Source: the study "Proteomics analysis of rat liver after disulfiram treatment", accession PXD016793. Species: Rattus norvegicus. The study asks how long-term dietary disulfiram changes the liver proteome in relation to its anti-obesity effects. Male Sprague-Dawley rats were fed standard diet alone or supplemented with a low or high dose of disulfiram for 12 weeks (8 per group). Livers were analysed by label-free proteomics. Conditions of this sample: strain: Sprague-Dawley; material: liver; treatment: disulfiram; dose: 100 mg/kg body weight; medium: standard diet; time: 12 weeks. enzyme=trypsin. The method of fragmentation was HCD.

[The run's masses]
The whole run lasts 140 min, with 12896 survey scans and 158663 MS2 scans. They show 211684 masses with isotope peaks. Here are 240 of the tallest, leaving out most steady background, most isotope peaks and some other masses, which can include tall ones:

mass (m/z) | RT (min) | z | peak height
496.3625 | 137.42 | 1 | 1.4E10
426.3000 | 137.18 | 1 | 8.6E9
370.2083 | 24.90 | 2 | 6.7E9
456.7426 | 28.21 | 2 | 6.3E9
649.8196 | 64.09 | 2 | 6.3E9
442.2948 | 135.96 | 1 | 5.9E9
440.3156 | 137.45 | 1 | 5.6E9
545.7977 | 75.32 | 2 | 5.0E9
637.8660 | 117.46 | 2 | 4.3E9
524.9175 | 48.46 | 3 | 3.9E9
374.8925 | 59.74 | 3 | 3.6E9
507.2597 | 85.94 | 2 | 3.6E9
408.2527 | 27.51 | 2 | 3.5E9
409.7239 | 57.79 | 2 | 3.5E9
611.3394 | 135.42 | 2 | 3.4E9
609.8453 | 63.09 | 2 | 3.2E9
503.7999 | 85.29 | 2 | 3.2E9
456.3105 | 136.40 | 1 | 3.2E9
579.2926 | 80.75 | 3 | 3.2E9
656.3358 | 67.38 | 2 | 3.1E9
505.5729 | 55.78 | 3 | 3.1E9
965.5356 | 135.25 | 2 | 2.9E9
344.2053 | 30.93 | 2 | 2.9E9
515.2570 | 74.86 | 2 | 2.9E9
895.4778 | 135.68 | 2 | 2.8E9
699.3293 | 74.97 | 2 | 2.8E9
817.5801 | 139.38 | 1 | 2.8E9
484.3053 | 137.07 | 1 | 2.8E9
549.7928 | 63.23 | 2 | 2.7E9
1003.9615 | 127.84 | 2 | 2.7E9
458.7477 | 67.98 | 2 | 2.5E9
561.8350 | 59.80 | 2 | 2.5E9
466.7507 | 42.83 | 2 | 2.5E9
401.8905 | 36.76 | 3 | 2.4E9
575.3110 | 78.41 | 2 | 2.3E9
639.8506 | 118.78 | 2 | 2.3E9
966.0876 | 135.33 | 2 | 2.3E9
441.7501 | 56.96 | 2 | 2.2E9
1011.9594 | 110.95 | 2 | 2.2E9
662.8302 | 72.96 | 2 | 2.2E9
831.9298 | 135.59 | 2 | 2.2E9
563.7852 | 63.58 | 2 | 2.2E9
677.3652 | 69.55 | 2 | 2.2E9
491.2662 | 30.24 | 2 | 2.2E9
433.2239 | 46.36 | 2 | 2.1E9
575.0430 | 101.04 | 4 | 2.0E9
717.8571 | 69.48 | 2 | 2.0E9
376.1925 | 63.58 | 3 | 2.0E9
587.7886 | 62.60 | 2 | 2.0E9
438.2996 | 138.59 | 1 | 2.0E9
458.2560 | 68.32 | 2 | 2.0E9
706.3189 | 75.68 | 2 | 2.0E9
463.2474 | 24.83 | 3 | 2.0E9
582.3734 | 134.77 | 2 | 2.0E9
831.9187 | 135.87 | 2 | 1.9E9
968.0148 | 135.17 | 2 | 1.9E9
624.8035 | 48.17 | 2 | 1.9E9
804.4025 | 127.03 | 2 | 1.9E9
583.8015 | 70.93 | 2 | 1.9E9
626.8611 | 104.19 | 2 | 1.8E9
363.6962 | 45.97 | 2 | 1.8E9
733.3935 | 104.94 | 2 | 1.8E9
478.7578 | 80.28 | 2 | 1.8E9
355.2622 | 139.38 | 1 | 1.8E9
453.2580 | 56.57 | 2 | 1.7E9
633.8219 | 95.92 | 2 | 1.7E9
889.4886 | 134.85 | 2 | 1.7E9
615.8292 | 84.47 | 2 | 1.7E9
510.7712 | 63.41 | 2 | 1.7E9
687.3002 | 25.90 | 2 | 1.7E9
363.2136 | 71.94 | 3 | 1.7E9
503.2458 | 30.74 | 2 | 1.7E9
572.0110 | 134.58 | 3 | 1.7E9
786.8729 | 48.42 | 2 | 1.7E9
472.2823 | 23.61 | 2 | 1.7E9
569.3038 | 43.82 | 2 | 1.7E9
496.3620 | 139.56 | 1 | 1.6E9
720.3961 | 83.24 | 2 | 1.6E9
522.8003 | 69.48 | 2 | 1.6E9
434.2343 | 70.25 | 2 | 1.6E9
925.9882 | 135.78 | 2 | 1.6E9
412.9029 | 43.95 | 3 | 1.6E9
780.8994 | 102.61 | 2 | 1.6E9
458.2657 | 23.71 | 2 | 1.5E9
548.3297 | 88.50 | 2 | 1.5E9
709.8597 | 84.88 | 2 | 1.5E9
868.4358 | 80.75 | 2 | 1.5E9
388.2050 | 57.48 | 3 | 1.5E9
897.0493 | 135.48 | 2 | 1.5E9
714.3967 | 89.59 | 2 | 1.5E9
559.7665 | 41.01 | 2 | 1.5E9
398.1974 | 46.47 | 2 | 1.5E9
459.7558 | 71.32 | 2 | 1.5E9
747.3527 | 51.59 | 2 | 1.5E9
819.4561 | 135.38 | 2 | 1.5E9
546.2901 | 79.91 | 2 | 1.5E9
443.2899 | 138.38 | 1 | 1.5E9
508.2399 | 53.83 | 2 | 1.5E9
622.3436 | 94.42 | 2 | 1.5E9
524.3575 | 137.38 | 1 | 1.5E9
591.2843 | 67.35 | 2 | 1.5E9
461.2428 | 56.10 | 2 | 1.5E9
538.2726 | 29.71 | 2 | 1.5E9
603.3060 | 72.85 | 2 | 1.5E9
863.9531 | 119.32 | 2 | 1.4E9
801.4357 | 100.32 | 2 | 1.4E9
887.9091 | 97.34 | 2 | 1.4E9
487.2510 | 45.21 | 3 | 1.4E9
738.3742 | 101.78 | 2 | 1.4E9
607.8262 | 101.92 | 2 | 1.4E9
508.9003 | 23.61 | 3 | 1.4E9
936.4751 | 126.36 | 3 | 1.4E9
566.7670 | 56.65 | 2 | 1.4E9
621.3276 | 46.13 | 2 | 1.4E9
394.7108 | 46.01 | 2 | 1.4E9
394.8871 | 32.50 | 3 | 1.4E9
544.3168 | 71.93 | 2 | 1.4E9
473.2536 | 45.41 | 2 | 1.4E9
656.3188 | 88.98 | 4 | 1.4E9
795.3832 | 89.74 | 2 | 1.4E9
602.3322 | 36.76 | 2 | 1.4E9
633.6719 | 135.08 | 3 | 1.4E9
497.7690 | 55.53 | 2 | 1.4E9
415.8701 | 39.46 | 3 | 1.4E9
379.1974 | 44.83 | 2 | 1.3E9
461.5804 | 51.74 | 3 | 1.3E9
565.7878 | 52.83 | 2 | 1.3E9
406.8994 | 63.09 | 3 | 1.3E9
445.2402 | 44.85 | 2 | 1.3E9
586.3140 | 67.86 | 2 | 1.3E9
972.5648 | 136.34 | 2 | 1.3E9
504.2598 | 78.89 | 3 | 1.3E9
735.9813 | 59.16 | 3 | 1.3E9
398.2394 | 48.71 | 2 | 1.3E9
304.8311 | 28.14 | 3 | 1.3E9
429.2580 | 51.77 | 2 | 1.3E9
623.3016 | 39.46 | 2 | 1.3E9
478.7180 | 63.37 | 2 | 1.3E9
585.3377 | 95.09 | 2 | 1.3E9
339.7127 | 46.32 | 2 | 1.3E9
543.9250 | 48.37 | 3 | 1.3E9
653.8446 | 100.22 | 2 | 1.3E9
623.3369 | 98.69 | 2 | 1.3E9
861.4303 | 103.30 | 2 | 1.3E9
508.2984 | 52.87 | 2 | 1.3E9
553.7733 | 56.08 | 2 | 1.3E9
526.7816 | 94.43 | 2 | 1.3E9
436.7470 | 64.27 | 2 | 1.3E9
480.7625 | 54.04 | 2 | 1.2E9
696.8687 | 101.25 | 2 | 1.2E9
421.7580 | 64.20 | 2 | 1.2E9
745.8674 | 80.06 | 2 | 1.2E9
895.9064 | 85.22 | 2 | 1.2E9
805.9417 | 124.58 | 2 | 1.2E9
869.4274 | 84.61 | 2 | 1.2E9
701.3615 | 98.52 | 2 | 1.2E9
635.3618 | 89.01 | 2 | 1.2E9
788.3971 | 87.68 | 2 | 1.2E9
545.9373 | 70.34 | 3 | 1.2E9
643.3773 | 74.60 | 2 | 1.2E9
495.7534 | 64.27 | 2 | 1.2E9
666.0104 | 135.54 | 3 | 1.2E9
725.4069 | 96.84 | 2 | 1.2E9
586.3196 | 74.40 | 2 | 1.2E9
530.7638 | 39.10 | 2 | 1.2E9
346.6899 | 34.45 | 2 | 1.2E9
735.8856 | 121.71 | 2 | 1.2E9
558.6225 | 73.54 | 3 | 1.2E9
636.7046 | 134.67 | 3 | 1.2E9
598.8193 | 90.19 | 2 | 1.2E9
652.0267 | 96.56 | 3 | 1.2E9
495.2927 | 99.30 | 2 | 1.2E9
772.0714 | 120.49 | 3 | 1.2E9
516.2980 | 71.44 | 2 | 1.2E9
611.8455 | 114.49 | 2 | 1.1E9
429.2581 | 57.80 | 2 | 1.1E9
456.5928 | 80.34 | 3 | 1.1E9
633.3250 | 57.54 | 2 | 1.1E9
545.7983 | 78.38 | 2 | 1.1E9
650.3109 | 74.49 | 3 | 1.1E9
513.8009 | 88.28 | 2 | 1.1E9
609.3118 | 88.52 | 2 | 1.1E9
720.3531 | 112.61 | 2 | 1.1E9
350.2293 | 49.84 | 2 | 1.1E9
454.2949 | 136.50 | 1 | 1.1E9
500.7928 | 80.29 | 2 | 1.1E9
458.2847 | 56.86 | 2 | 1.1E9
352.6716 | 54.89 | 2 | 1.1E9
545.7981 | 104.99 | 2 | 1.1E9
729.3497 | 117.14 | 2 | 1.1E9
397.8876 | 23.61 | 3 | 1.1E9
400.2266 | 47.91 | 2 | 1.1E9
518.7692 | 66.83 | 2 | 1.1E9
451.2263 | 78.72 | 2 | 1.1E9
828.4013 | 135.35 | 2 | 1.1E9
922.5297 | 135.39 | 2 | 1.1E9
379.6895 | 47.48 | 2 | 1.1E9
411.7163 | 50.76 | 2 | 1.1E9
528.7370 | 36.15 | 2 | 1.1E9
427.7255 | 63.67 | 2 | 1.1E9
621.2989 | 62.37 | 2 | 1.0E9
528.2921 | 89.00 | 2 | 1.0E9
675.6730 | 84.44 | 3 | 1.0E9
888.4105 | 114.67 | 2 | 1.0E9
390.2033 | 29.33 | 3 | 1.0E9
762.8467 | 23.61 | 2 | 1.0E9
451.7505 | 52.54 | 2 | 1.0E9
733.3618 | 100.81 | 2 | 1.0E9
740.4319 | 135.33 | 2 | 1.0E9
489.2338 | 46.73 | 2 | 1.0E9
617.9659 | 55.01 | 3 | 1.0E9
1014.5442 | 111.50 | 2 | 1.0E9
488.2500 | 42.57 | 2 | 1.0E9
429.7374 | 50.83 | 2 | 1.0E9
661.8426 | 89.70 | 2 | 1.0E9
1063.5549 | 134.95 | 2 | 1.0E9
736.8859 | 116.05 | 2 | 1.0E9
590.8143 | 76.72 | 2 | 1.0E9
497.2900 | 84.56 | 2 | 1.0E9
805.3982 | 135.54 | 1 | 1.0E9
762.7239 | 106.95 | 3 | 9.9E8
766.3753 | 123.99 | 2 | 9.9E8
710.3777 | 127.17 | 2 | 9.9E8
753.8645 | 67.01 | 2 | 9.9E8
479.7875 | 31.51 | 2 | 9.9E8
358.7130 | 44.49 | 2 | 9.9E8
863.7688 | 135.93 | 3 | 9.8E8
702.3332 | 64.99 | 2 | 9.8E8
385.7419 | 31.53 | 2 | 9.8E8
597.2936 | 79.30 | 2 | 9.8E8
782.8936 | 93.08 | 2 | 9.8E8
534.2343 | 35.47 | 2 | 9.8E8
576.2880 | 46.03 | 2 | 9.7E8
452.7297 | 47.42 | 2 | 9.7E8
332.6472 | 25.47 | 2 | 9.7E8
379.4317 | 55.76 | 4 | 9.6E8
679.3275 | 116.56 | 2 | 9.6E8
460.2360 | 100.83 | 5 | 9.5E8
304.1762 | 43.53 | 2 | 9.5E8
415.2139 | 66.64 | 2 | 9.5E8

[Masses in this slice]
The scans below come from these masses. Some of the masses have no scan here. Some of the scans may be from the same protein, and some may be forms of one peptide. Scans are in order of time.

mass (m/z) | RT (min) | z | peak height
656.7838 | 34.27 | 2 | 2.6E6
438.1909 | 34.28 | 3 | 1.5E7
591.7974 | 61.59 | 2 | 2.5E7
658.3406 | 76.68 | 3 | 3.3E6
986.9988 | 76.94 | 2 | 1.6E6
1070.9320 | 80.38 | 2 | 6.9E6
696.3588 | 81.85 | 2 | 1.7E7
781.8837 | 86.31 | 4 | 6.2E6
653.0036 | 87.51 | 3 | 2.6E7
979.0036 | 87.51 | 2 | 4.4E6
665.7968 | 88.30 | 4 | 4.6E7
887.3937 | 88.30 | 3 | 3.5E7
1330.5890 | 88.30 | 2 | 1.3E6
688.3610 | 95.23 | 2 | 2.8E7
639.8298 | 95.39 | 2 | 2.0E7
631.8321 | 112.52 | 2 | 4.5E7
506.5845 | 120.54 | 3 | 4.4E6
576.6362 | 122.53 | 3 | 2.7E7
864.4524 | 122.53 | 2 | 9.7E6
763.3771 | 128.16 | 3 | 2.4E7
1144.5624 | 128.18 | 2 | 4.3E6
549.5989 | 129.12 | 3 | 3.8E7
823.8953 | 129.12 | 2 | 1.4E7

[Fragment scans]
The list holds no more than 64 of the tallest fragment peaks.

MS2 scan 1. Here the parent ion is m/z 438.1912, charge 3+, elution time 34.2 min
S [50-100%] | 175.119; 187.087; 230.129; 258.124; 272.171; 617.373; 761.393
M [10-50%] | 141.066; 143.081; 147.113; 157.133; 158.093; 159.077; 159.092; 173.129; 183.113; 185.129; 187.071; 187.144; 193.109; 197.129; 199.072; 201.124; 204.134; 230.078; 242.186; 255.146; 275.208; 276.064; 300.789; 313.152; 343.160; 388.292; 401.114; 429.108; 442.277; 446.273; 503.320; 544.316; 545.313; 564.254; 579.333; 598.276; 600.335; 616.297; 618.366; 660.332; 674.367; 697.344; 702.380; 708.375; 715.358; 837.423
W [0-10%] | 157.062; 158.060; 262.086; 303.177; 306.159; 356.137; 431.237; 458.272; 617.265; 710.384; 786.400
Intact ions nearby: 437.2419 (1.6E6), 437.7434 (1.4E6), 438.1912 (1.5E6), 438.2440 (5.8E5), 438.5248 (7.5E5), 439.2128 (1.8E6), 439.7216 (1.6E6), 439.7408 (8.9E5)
Assignment: ADC[Carbamidomethyl]EEEHGIPR
Posterior probability: 99%
Source protein: inorganic diphosphatase (Ppa2, D4A830)
Matched peaks: y1-NH3 158.093; a2 159.077; y1 175.119; b2 187.071; y2-NH3 255.146; y2 272.171; y4 442.277; y5 579.333; y6 708.375; y7 837.423

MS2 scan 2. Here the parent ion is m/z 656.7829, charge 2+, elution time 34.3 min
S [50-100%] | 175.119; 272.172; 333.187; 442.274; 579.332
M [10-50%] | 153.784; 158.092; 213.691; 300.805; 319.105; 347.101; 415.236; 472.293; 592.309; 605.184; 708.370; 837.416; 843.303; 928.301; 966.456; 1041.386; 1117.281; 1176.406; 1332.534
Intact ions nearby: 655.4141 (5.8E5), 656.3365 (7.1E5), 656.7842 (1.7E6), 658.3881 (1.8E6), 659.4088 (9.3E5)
Same neutral mass as scan 1, at another charge and at about the same time. Shared peaks include scan 1's y1, y2, y4, y5, y6 and y7.
Assignment: ADC[Carbamidomethyl]EEEHGIPR
Posterior probability: 99%
Source protein: inorganic diphosphatase (Ppa2, D4A830)
Matched peaks: y1-NH3 158.092; y1 175.119; y2 272.172; a3 319.105; b3 347.101; y4 442.274; y5 579.332; b5 605.184; y6 708.370; y7 837.416; b8 928.301; y8 966.456; b9 1041.386

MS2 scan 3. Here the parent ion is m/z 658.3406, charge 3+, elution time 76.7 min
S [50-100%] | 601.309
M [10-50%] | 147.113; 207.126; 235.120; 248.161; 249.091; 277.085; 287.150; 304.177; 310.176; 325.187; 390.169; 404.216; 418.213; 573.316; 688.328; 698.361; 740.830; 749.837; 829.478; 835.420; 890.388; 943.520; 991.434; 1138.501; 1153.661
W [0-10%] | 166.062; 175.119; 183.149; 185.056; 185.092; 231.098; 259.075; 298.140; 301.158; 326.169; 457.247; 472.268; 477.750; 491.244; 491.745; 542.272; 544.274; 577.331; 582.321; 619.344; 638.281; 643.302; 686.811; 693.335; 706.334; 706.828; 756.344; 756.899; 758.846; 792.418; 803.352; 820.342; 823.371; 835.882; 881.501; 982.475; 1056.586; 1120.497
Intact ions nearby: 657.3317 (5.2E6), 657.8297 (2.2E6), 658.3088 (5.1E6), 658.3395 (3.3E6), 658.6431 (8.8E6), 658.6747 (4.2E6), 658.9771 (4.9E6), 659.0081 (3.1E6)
Assignment: M[Oxidation]EIATEEPLNPIKQDTK
Posterior probability: 90%
Source protein: inorganic diphosphatase (Ppa2, D4A830)
Matched peaks: y1 147.113; y2 248.161; a2 249.091; b2-H2O 259.075; b2 277.085; y5(2+) 310.176; internal PLN 325.187; b3-CH4SO 326.169; b3 390.169; y8(2+) 472.268; y4 491.244; y10(2+) 577.331; internal PIKQD 582.321; y5 619.344; b7-CH4SO 756.344; y13(2+) 756.899; y14(2+) 792.418; b7 820.342; y7 829.478; y8 943.520; y10 1153.661
Likely co-fragmented peptide: FRPAEPHFTSDGSSFYK, charge 3, m/z 658.31; its peaks: b2 304.177; y3 457.247; y4 544.274; b5 601.309; y6 688.328; b6 698.361; y7 803.352; b7 835.420; y8 890.388; y9 991.434; y10 1138.501

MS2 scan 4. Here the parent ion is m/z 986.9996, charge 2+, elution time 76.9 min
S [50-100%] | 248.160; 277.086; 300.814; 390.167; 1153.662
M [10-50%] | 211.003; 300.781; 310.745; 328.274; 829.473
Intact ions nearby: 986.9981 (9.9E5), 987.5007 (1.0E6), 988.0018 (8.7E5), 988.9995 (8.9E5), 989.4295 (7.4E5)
The same neutral mass as scan 3, at another charge and at about the same time. Recurring here: that scan's b2, b3, y2, y7 and y10.
Assignment: M[Oxidation]EIATEEPLNPIKQDTK
Posterior probability: 90%
Source protein: inorganic diphosphatase (Ppa2, D4A830)
Matched peaks: y2 248.160; b2 277.086; b3 390.167; y7 829.473; y10 1153.662

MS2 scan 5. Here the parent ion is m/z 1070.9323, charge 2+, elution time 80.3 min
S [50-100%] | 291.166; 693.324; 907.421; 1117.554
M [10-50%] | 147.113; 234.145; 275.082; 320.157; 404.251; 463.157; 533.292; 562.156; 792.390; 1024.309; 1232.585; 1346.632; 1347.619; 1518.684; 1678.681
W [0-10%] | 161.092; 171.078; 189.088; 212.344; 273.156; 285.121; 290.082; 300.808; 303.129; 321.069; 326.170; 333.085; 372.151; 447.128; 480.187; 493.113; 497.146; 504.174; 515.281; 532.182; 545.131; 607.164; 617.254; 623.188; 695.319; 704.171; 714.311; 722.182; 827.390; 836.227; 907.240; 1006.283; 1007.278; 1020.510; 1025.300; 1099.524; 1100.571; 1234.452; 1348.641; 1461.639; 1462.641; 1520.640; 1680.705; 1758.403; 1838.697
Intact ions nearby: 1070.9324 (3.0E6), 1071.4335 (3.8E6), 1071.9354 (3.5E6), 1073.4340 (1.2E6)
Assignment: STNC[Carbamidomethyl]C[Carbamidomethyl]GDNDPIDVC[Carbamidomethyl]EIGSK
Posterior probability: 99%
Source protein: inorganic diphosphatase (Ppa2, D4A830)
Matched peaks: y1 147.113; a2 161.092; b2-H2O 171.078; b2 189.088; y2 234.145; y3-H2O 273.156; internal NC[Carbamidomethyl] 275.082; b3-H2O 285.121; internal C[Carbamidomethyl]E 290.082; y3 291.166; b3 303.129; internal C[Carbamidomethyl]C[Carbamidomethyl] 321.069; internal DPI 326.170; internal C[Carbamidomethyl]GD 333.085; y4 404.251; internal C[Carbamidomethyl]GDN 447.128; b4 463.157; internal C[Carbamidomethyl]C[Carbamidomethyl]GD 493.113; internal DVC[Carbamidomethyl]E 504.174; y5-H2O 515.281; y5 533.292; b5 623.188; y6 693.324; internal PIDVC[Carbamidomethyl]E 714.311; y7 792.390; y8 907.421; b9-NH3 1007.278; y9 1020.510; b9 1024.309; y10 1117.554; y11 1232.585; b11 1234.452; y12 1346.632; y13 1461.639; y13 iso1 1462.641; y14 1518.684

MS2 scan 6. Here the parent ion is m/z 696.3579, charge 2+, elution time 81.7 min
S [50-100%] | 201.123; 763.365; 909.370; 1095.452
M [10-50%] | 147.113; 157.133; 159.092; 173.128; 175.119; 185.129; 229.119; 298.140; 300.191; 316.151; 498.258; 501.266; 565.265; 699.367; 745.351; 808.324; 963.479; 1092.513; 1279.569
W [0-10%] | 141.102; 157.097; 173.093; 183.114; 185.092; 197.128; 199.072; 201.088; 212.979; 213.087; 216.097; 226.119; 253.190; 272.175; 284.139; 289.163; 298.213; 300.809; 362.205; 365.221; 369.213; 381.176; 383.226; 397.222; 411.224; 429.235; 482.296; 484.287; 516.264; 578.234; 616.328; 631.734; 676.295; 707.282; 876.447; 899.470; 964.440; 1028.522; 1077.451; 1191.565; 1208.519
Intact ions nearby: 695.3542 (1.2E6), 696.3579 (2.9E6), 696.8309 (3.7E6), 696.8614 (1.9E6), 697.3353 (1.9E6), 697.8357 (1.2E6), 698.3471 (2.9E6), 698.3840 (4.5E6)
Assignment: SLVESIPTPSM[Oxidation]SK
Posterior probability: 99%
Source protein: inorganic diphosphatase (Ppa2, D4A830)
Matched peaks: y1 147.113; a2 173.128; b2-H2O 183.114; b2 201.123; internal VES-H2O 298.140; b3 300.191; internal VES 316.151; y3 381.176; b4-H2O 411.224; b4 429.235; b5-H2O 498.258; y5-CH4SO 501.266; b5 516.264; y5 565.265; y7-CH4SO 699.367; y7-H2O 745.351; y7 763.365; y8 876.447; y9 963.479; y10-CH4SO 1028.522; y10 1092.513
Likely co-fragmented peptide: IAIWTTEC[Carbamidomethyl]ENR, charge 2, m/z 696.83; its peaks: y1 175.119; b2 185.129; y2 289.163; b3 298.213; b4 484.287; y4 578.234; y6 808.324; y7 909.370; y8 1095.452; y10 1279.569

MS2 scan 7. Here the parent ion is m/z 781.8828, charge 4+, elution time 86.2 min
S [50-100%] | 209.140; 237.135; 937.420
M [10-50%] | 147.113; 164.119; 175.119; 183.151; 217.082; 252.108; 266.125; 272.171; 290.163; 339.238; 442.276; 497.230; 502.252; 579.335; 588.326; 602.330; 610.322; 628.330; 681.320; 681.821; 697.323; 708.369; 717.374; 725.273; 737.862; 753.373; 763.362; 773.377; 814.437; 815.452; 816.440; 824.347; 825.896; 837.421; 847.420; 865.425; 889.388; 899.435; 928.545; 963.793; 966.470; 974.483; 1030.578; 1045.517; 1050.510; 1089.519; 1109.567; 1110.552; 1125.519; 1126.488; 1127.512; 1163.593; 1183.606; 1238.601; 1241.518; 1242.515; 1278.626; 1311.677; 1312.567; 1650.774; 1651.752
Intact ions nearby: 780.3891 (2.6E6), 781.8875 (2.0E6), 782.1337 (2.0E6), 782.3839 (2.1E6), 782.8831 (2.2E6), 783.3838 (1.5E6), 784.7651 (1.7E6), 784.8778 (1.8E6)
Against scan 1, the neutral mass is about 1811.95 Da heavier. Recurring here: that scan's y1, y2, y4, y5, y6 and y7.
Assignment: HVAGHYISPFHDIPLKADC[Carbamidomethyl]EEEHGIPR
Posterior probability: 99%
Source protein: inorganic diphosphatase (Ppa2, D4A830)
Matched peaks: y1 175.119; a2 209.140; b2 237.135; internal AGH 266.125; y2 272.171; b3-H2O 290.163; internal PLK 339.238; y4 442.276; b5 502.252; y5 579.335; b12(2+) 681.320; b12(2+) iso1 681.821; y6 708.369; b13(2+) 737.862; b20(3+) 763.362; y14(2+) 825.896; y7 837.421; b8-H2O 847.420; b8 865.425; y8 966.470; b10 1109.567; y9 1126.488; y10 1241.518; y10 iso1 1242.515; y11 1312.567; y14 1650.774

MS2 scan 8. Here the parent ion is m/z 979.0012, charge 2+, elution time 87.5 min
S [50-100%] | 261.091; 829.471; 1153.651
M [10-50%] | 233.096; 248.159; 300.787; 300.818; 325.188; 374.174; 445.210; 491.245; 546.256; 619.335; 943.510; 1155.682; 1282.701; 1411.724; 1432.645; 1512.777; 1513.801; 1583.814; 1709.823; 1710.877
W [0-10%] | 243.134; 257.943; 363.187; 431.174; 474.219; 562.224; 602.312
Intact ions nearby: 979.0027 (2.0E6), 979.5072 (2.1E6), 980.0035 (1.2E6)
Against scan 4, this peptide measures about 16.00 Da lighter. The peaks in common include that scan's y2, y7 and y10. Moved by the same mass: that scan's b2 to 261.091, b3 to 374.174.
Assignment: MEIATEEPLNPIKQDTK
Posterior probability: 99%
Source protein: inorganic diphosphatase (Ppa2, D4A830)
Matched peaks: a2 233.096; internal EI 243.134; y2 248.159; b2 261.091; internal PLN 325.188; y3 363.187; b3 374.174; internal ATEE 431.174; b4 445.210; y4-NH3 474.219; y4 491.245; b5 546.256; y5-NH3 602.312; y5 619.335; y7 829.471; y8 943.510; y10 1153.651; y11 1282.701; y12 1411.724; y13 1512.777; y14 1583.814; b15 1709.823

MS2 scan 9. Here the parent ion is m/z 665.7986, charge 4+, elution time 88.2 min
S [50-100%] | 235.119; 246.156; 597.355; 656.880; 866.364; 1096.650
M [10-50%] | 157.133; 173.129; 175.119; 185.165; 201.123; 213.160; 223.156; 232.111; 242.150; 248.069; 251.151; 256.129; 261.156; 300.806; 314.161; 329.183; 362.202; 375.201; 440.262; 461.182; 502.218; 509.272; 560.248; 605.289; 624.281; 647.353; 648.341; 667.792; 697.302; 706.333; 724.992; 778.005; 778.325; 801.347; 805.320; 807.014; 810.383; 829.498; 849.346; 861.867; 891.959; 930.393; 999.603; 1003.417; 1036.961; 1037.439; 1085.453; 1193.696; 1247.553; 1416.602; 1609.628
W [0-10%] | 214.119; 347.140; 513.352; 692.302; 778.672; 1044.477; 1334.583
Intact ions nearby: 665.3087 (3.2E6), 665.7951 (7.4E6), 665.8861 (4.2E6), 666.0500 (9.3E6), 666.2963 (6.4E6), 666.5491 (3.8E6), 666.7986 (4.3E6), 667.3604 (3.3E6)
Assignment: GAISC[Carbamidomethyl]VNVHIC[Carbamidomethyl]DSPFHC[Carbamidomethyl]TTEEAR
Posterior probability: 99%
Source protein: inorganic diphosphatase (Ppa2, D4A830)
Matched peaks: y1 175.119; b3 242.150; y2 246.156; b4 329.183; internal SC[Carbamidomethyl]V 347.140; y3 375.201; internal SC[Carbamidomethyl]VN 461.182; y8(2+) 502.218; y5 605.289; y10(2+) 624.281; y11(2+) 667.792; y6 706.333; y19(3+) 778.005; y13(2+) 805.320; y20(3+) 807.014; y7-NH3 849.346; y14(2+) 861.867; y7 866.364; y15(2+) 930.393; y8 1003.417; y17(2+) 1036.961; y10 1247.553; y11 1334.583; y13 1609.628
Likely co-fragmented peptide: HPPAVYLLPPAR, charge 2, m/z 665.88; its peaks: b2 235.119; y4 440.262; y7 829.498; y9 999.603; y10 1096.650

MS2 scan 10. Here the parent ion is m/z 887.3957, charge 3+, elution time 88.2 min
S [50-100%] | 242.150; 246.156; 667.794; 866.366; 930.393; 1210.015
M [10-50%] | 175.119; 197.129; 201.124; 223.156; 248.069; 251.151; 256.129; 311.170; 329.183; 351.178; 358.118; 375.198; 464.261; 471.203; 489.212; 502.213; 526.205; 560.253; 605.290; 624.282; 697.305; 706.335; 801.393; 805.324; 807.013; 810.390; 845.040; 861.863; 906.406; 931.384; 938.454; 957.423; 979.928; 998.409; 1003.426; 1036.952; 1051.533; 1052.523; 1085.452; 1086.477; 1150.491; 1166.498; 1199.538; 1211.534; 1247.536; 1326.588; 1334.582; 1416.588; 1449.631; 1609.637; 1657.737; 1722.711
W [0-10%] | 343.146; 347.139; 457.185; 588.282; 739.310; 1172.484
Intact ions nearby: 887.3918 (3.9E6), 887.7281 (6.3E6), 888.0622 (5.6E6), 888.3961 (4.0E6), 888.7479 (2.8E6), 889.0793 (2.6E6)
The same neutral mass as scan 9, at another charge and at about the same time. Recurring here: that scan's y11, y11(2+), y13, y13(2+), y14(2+), y15(2+), y17(2+) and y20(3+).
Assignment: GAISC[Carbamidomethyl]VNVHIC[Carbamidomethyl]DSPFHC[Carbamidomethyl]TTEEAR
Posterior probability: 99%
Source protein: inorganic diphosphatase (Ppa2, D4A830)
Matched peaks: y1 175.119; internal IS 201.124; internal HI-CO 223.156; b3 242.150; y2 246.156; internal SC[Carbamidomethyl] 248.069; internal HI 251.151; b4-H2O 311.170; b4 329.183; internal SC[Carbamidomethyl]V 347.139; internal NVH 351.178; y3 375.198; internal NVHI 464.261; b5-H2O 471.203; b5 489.212; y8(2+) 502.213; internal HIC[Carbamidomethyl]D 526.205; b6 588.282; y5 605.290; y10(2+) 624.282; y11(2+) 667.794; y6 706.335; b8 801.393; y13(2+) 805.324; y20(3+) 807.013; y14(2+) 861.863; y7 866.366; y15(2+) 930.393; b9 938.454; y16(2+) 979.928; y8 1003.426; y17(2+) 1036.952; b10 1051.533; y18(2+) 1086.477; y9 1150.491; y19(2+) 1166.498; y20(2+) 1210.015; y10 1247.536; b12 1326.588; y11 1334.582; y13 1609.637; b15 1657.737; y14 1722.711

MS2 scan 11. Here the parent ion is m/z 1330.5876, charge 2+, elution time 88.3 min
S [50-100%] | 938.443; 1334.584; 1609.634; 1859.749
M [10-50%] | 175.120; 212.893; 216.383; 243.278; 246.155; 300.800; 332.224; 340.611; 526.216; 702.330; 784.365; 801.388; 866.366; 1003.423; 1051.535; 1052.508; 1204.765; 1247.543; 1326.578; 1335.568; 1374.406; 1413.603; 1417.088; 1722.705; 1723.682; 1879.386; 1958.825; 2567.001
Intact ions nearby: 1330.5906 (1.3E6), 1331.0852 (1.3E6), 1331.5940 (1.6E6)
The same neutral mass as scan 10, in a different charge state and at about the same time. Recurring here: that scan's y1, y2, y7, y8, y10, y11, y13 and y14.
Assignment: GAISC[Carbamidomethyl]VNVHIC[Carbamidomethyl]DSPFHC[Carbamidomethyl]TTEEAR
Posterior probability: 90%
Source protein: inorganic diphosphatase (Ppa2, D4A830)
Matched peaks: y1 175.120; y2 246.155; b7 702.330; b8-NH3 784.365; b8 801.388; y7 866.366; b9 938.443; y8 1003.423; b10 1051.535; y10 1247.543; b12 1326.578; y11 1334.584; b13 1413.603; y13 1609.634; y14 1722.705; y15 1859.749; y16 1958.825

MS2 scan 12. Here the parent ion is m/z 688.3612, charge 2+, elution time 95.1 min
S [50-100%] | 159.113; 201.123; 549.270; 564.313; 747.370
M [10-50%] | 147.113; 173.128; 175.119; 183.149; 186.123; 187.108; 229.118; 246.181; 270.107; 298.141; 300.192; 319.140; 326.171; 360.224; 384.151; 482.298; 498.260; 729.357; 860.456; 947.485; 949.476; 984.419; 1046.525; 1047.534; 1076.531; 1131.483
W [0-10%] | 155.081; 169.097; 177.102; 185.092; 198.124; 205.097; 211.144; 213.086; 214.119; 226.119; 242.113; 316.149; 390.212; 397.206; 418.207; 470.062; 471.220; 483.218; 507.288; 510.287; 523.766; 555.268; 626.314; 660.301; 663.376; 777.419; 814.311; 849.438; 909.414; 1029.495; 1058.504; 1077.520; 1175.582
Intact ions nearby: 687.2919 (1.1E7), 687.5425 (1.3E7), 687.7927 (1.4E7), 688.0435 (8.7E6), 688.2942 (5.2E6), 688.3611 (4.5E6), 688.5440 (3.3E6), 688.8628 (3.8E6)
Relative to scan 6, the neutral mass is about 15.99 Da lighter. Shared peaks include that scan's b2, b3 and y1. Shifted by that mass: that scan's y5 to 549.270, y7 to 747.370, y8 to 860.456, y9 to 947.485, y10 to 1076.531.
Assignment: SLVESIPTPSMSK
Posterior probability: 99%
Source protein: inorganic diphosphatase (Ppa2, D4A830)
Matched peaks: y1 147.113; a2 173.128; b2 201.123; internal VES-H2O 298.141; b3 300.192; internal VES 316.149; b5-H2O 498.260; y5 549.270; y7-H2O 729.357; y7 747.370; y8 860.456; y9 947.485; y10 1076.531

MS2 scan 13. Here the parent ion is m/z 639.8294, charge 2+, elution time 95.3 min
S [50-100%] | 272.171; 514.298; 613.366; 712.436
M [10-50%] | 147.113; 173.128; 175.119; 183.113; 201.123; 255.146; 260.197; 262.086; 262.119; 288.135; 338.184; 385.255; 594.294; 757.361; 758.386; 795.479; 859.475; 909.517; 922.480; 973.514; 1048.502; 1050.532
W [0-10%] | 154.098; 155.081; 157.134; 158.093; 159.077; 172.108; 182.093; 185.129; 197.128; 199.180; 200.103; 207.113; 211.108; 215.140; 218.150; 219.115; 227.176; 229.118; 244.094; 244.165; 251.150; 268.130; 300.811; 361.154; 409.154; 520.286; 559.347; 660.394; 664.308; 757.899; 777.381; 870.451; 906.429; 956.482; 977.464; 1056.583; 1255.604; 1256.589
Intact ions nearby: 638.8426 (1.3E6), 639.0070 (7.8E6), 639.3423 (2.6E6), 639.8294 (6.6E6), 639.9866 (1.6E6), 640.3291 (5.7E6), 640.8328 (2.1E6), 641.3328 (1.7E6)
Assignment: ASFNM[Oxidation]VVEIPR
Posterior probability: 99%
Source protein: inorganic diphosphatase (Ppa2, D4A830)
Matched peaks: y1-NH3 158.093; b2 159.077; y1 175.119; internal VE-CO 201.123; internal VE-H2O 211.108; internal VE 229.118; y2-NH3 255.146; internal NM[Oxidation] 262.086; internal FN 262.119; y2 272.171; b3-H2O 288.135; internal NM[Oxidation]V 361.154; y3 385.255; internal FNM[Oxidation] 409.154; y4 514.298; y5 613.366; y6 712.436; y7 859.475; y8-CH4SO 909.517; y8-NH3 956.482; y8 973.514; y9-CH4SO 1056.583

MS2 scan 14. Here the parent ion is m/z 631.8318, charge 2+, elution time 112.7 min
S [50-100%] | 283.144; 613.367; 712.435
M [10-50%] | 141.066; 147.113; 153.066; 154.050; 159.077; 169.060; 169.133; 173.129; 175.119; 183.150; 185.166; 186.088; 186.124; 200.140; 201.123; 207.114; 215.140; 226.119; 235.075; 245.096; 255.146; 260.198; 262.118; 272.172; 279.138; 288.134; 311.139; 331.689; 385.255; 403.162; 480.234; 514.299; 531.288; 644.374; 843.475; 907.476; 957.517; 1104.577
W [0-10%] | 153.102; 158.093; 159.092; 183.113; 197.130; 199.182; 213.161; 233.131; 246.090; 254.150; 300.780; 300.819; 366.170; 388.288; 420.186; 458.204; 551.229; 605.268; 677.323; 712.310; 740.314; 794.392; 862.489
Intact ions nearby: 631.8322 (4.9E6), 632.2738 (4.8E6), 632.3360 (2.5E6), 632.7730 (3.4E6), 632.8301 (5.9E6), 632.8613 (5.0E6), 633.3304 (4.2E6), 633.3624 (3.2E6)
Compared with scan 13, the neutral mass is about 16.00 Da lighter. Recurring here: that scan's b2, y1, y2, y3, y4, y5 and y6. Shifted by that mass: that scan's y7 to 843.475, y8 to 957.517.
Assignment: ASFNMVVEIPR
Posterior probability: 99%
Source protein: inorganic diphosphatase (Ppa2, D4A830)
Matched peaks: b2-H2O 141.066; y1-NH3 158.093; b2 159.077; y1 175.119; internal NM 246.090; y2-NH3 255.146; internal FN 262.118; y2 272.172; b3-H2O 288.134; y3 385.255; b4-NH3 403.162; b4 420.186; y4 514.299; b5 551.229; y5 613.367; y6 712.435; y7 843.475; y8 957.517; y9 1104.577

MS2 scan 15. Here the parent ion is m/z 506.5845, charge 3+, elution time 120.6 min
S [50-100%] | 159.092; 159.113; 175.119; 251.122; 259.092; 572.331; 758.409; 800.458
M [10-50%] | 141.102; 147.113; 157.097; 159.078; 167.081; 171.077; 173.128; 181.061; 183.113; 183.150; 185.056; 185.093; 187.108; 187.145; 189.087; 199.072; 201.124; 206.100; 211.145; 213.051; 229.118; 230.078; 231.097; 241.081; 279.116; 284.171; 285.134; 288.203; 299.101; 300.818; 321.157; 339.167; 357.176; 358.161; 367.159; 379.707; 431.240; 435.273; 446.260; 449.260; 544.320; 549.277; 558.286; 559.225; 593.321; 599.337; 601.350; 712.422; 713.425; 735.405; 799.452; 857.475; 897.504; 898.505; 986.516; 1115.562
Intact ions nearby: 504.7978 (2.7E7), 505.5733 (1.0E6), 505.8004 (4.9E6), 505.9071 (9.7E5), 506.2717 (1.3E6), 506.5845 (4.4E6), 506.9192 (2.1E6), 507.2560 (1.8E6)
Assignment: ESSVEEVWHFLR
Posterior probability: 99%
Source protein: inorganic diphosphatase (Ppa2, D4A830)
Matched peaks: imm. W 159.092; y1 175.119; a2 189.087; b2-H2O 199.072; y2 288.203; internal VEE 358.161; y5(2+) 379.707; y3 435.273; y8-H2O(2+) 549.277; y8(2+) 558.286; y4 572.331; y5 758.409; y6 857.475; y7 986.516; y8 1115.562

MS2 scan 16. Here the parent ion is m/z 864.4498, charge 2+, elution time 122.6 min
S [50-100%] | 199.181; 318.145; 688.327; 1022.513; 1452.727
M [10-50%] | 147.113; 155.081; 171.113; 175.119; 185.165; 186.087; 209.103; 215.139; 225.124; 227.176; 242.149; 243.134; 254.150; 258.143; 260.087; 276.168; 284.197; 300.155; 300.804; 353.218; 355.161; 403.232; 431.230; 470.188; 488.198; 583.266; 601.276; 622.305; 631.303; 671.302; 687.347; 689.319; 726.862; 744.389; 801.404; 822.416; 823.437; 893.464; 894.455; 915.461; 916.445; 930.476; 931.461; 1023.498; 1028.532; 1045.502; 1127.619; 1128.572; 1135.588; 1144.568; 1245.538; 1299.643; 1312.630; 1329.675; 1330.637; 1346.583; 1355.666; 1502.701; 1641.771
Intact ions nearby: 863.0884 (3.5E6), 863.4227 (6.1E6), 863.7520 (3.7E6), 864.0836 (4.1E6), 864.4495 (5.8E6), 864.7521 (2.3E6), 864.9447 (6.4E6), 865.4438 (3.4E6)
Assignment: FKPGYLEATVNWFR
Posterior probability: 99%
Source protein: inorganic diphosphatase (Ppa2, D4A830)
Matched peaks: y1 175.119; b2 276.168; internal PGY 318.145; internal PGYL 431.230; y4 622.305; internal PGYLEA 631.303; y12(2+) 726.862; y6 822.416; y7 893.464; y8 1022.513; y9 1135.588; y11 1355.666; y12 1452.727

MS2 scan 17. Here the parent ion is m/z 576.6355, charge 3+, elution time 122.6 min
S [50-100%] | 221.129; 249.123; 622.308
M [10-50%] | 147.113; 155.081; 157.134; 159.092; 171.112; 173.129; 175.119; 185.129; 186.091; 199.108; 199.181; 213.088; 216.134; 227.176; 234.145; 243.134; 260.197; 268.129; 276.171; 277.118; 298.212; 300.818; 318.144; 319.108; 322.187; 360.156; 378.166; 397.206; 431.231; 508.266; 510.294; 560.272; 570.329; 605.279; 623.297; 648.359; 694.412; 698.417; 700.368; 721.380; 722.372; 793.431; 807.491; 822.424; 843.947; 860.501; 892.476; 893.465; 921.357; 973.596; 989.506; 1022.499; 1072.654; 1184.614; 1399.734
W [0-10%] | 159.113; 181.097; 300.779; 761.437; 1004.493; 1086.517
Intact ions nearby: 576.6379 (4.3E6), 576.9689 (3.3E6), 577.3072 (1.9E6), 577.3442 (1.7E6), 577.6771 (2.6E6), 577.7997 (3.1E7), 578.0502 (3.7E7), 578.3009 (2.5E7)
The same neutral mass as scan 16, at another charge and at about the same time. Recurring here: scan 16's b2, y1, y4, y6, y7 and y8.
Assignment: FKPGYLEATVNWFR
Posterior probability: 99%
Source protein: inorganic diphosphatase (Ppa2, D4A830)
Matched peaks: imm. W 159.092; y1 175.119; b2 276.171; internal PGY 318.144; y2 322.187; internal PGYL 431.231; y3 508.266; internal PGYLE 560.272; y4-NH3 605.279; y4 622.308; y5 721.380; y6 822.424; y7 893.465; b9-H2O 989.506; y8-H2O 1004.493; y8 1022.499
Likely co-fragmented peptide: AHM[Oxidation]GMFTELAILYSK, charge 3, m/z 576.62; its peaks: y1 147.113; y2 234.145; y3 397.206; y4 510.294; y6 694.412; y7 807.491; b8 921.357

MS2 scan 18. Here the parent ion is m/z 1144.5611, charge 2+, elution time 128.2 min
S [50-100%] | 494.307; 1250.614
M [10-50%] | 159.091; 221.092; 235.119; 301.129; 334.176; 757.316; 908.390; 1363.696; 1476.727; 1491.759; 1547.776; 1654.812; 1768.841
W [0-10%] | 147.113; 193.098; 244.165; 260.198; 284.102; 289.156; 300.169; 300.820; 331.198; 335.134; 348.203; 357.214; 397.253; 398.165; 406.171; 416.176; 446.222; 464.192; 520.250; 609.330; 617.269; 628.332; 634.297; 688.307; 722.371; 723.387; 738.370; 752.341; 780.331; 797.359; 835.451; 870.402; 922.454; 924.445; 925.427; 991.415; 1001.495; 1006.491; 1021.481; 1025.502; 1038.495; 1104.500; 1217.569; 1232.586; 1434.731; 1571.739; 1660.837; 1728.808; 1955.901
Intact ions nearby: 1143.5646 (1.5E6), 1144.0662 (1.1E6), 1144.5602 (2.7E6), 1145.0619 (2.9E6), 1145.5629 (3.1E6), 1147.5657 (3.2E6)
Assignment: GYIWNYGALPQTWEDPHLK
Posterior probability: 99%
Source protein: inorganic diphosphatase (Ppa2, D4A830)
Matched peaks: y1 147.113; imm. W 159.091; a2 193.098; b2 221.092; internal PH 235.119; y2 260.198; internal IW 300.169; internal WN 301.129; b3 334.176; internal NYG 335.134; internal PHL 348.203; y3 397.253; internal NYGA 406.171; internal WNY 464.192; y4 494.307; b4 520.250; y5 609.330; b5-NH3 617.269; b5 634.297; y6 738.370; internal PQTWED 757.316; b6-NH3 780.331; b6 797.359; b8-NH3 908.390; y7 924.445; b8 925.427; b9-NH3 1021.481; y8 1025.502; b9 1038.495; y10-H2O 1232.586; y10 1250.614; y11 1363.696; y12 1434.731; y13 1491.759; y14 1654.812; y15 1768.841
Likely co-fragmented peptide: GDVSGVLIAGGENGNIILYDPSK, charge 2, m/z 1144.60; its peaks: y3 331.198; b5 416.176; y4 446.222; b7 628.332; y6 722.371; y7 835.451; y14 1476.727

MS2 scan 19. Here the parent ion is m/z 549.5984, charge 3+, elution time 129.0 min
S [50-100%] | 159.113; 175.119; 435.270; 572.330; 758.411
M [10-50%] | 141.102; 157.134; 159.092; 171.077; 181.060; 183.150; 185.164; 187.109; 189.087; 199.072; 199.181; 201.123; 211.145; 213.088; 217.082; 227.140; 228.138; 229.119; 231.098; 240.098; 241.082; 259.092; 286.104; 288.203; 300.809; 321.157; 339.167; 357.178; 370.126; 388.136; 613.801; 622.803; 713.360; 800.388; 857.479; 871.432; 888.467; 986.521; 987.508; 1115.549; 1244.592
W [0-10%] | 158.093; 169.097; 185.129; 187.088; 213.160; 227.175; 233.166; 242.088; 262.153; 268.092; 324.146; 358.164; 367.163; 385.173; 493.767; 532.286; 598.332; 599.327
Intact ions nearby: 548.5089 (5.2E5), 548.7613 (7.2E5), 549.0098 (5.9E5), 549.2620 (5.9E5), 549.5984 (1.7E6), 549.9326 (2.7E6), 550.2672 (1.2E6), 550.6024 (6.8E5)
Assignment: ESSVEEEVWHFLR
Posterior probability: 99%
Source protein: a variant or close relative of inorganic diphosphatase (Ppa2, D4A830)
Matched peaks: y1-NH3 158.093; imm. W 159.092; internal SV-CO 159.113; internal SV-H2O 169.097; y1 175.119; internal SV 187.109; a2 189.087; b2-H2O 199.072; internal VE-CO 201.123; b2 217.082; internal VE 229.119; internal EE-CO 231.098; internal EE-H2O 241.082; internal EE 259.092; b3-H2O 286.104; y2 288.203; internal WH 324.146; internal VEE 358.164; internal EEE-H2O 370.126; b4-H2O 385.173; internal EEE 388.136; y3 435.270; y7(2+) 493.767; y4 572.330; y9-H2O(2+) 613.801; y9(2+) 622.803; y5 758.411; y6 857.479; y7 986.521

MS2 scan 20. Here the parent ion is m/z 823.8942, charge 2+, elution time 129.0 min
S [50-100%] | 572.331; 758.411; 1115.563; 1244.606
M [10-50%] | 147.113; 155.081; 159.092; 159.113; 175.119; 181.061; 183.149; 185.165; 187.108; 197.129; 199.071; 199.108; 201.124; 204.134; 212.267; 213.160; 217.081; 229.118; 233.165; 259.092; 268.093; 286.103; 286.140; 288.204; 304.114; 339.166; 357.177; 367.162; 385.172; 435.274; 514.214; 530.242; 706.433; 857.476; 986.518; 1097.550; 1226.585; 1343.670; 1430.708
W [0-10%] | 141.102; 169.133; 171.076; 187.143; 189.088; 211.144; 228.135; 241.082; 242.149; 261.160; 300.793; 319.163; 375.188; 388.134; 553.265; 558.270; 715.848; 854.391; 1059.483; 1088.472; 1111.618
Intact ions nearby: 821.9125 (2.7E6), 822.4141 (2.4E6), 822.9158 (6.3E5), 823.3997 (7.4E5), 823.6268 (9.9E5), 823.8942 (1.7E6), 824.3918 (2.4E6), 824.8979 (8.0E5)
Same neutral mass as scan 19, at another charge and at about the same time. Shared peaks include that scan's b2, y1, y2, y3, y4, y5, y6 and y7.
Assignment: ESSVEEEVWHFLR
Posterior probability: 99%
Source protein: a variant or close relative of inorganic diphosphatase (Ppa2, D4A830)
Matched peaks: imm. W 159.092; internal SV-CO 159.113; y1 175.119; internal SV 187.108; a2 189.088; b2-H2O 199.071; internal VE-CO 201.124; b2 217.081; internal VE 229.118; internal FL-CO 233.165; internal EE-H2O 241.082; internal EE 259.092; internal FL 261.160; b3-H2O 286.103; y2 288.204; b3 304.114; b4-H2O 385.172; internal EEE 388.134; y3 435.274; b5-H2O 514.214; y4 572.331; y5 758.411; y6 857.476; y7 986.518; y8-H2O 1097.550; y8 1115.563; y9-H2O 1226.585; y9 1244.606; y10 1343.670; y11 1430.708

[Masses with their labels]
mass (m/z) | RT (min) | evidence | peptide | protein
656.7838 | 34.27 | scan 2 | ADC[Carbamidomethyl]EEEHGIPR | Ppa2
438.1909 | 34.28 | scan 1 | ADC[Carbamidomethyl]EEEHGIPR | Ppa2
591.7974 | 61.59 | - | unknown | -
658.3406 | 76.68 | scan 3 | M[Oxidation]EIATEEPLNPIKQDTK | Ppa2
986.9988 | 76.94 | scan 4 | M[Oxidation]EIATEEPLNPIKQDTK | Ppa2
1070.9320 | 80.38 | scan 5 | STNC[Carbamidomethyl]C[Carbamidomethyl]GDNDPIDVC[Carbamidomethyl]EIGSK | Ppa2
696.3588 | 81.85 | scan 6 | SLVESIPTPSM[Oxidation]SK | Ppa2
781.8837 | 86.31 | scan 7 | HVAGHYISPFHDIPLKADC[Carbamidomethyl]EEEHGIPR | Ppa2
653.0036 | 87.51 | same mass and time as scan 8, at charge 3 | MEIATEEPLNPIKQDTK | Ppa2
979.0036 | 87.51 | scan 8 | MEIATEEPLNPIKQDTK | Ppa2
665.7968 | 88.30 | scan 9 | GAISC[Carbamidomethyl]VNVHIC[Carbamidomethyl]DSPFHC[Carbamidomethyl]TTEEAR | Ppa2
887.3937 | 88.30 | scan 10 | GAISC[Carbamidomethyl]VNVHIC[Carbamidomethyl]DSPFHC[Carbamidomethyl]TTEEAR | Ppa2
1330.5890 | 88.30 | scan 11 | GAISC[Carbamidomethyl]VNVHIC[Carbamidomethyl]DSPFHC[Carbamidomethyl]TTEEAR | Ppa2
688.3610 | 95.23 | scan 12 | SLVESIPTPSMSK | Ppa2
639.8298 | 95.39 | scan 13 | ASFNM[Oxidation]VVEIPR | Ppa2
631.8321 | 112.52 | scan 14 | ASFNMVVEIPR | Ppa2
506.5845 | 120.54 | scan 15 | ESSVEEVWHFLR | Ppa2
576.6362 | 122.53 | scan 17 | FKPGYLEATVNWFR | Ppa2
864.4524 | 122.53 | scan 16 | FKPGYLEATVNWFR | Ppa2
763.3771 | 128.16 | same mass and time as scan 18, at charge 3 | GYIWNYGALPQTWEDPHLK | Ppa2
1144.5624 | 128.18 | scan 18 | GYIWNYGALPQTWEDPHLK | Ppa2
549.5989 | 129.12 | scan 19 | ESSVEEEVWHFLR | a variant or close relative of Ppa2
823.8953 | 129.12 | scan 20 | ESSVEEEVWHFLR | a variant or close relative of Ppa2

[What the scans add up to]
- Scans 1, 2, 3, 4, 5, 6, 7, 8, 9, 10, 11, 12, 13, 14, 15, 16, 17, 18, 19 and 20: 11 peptides of inorganic diphosphatase (Ppa2, D4A830) or of its close relatives.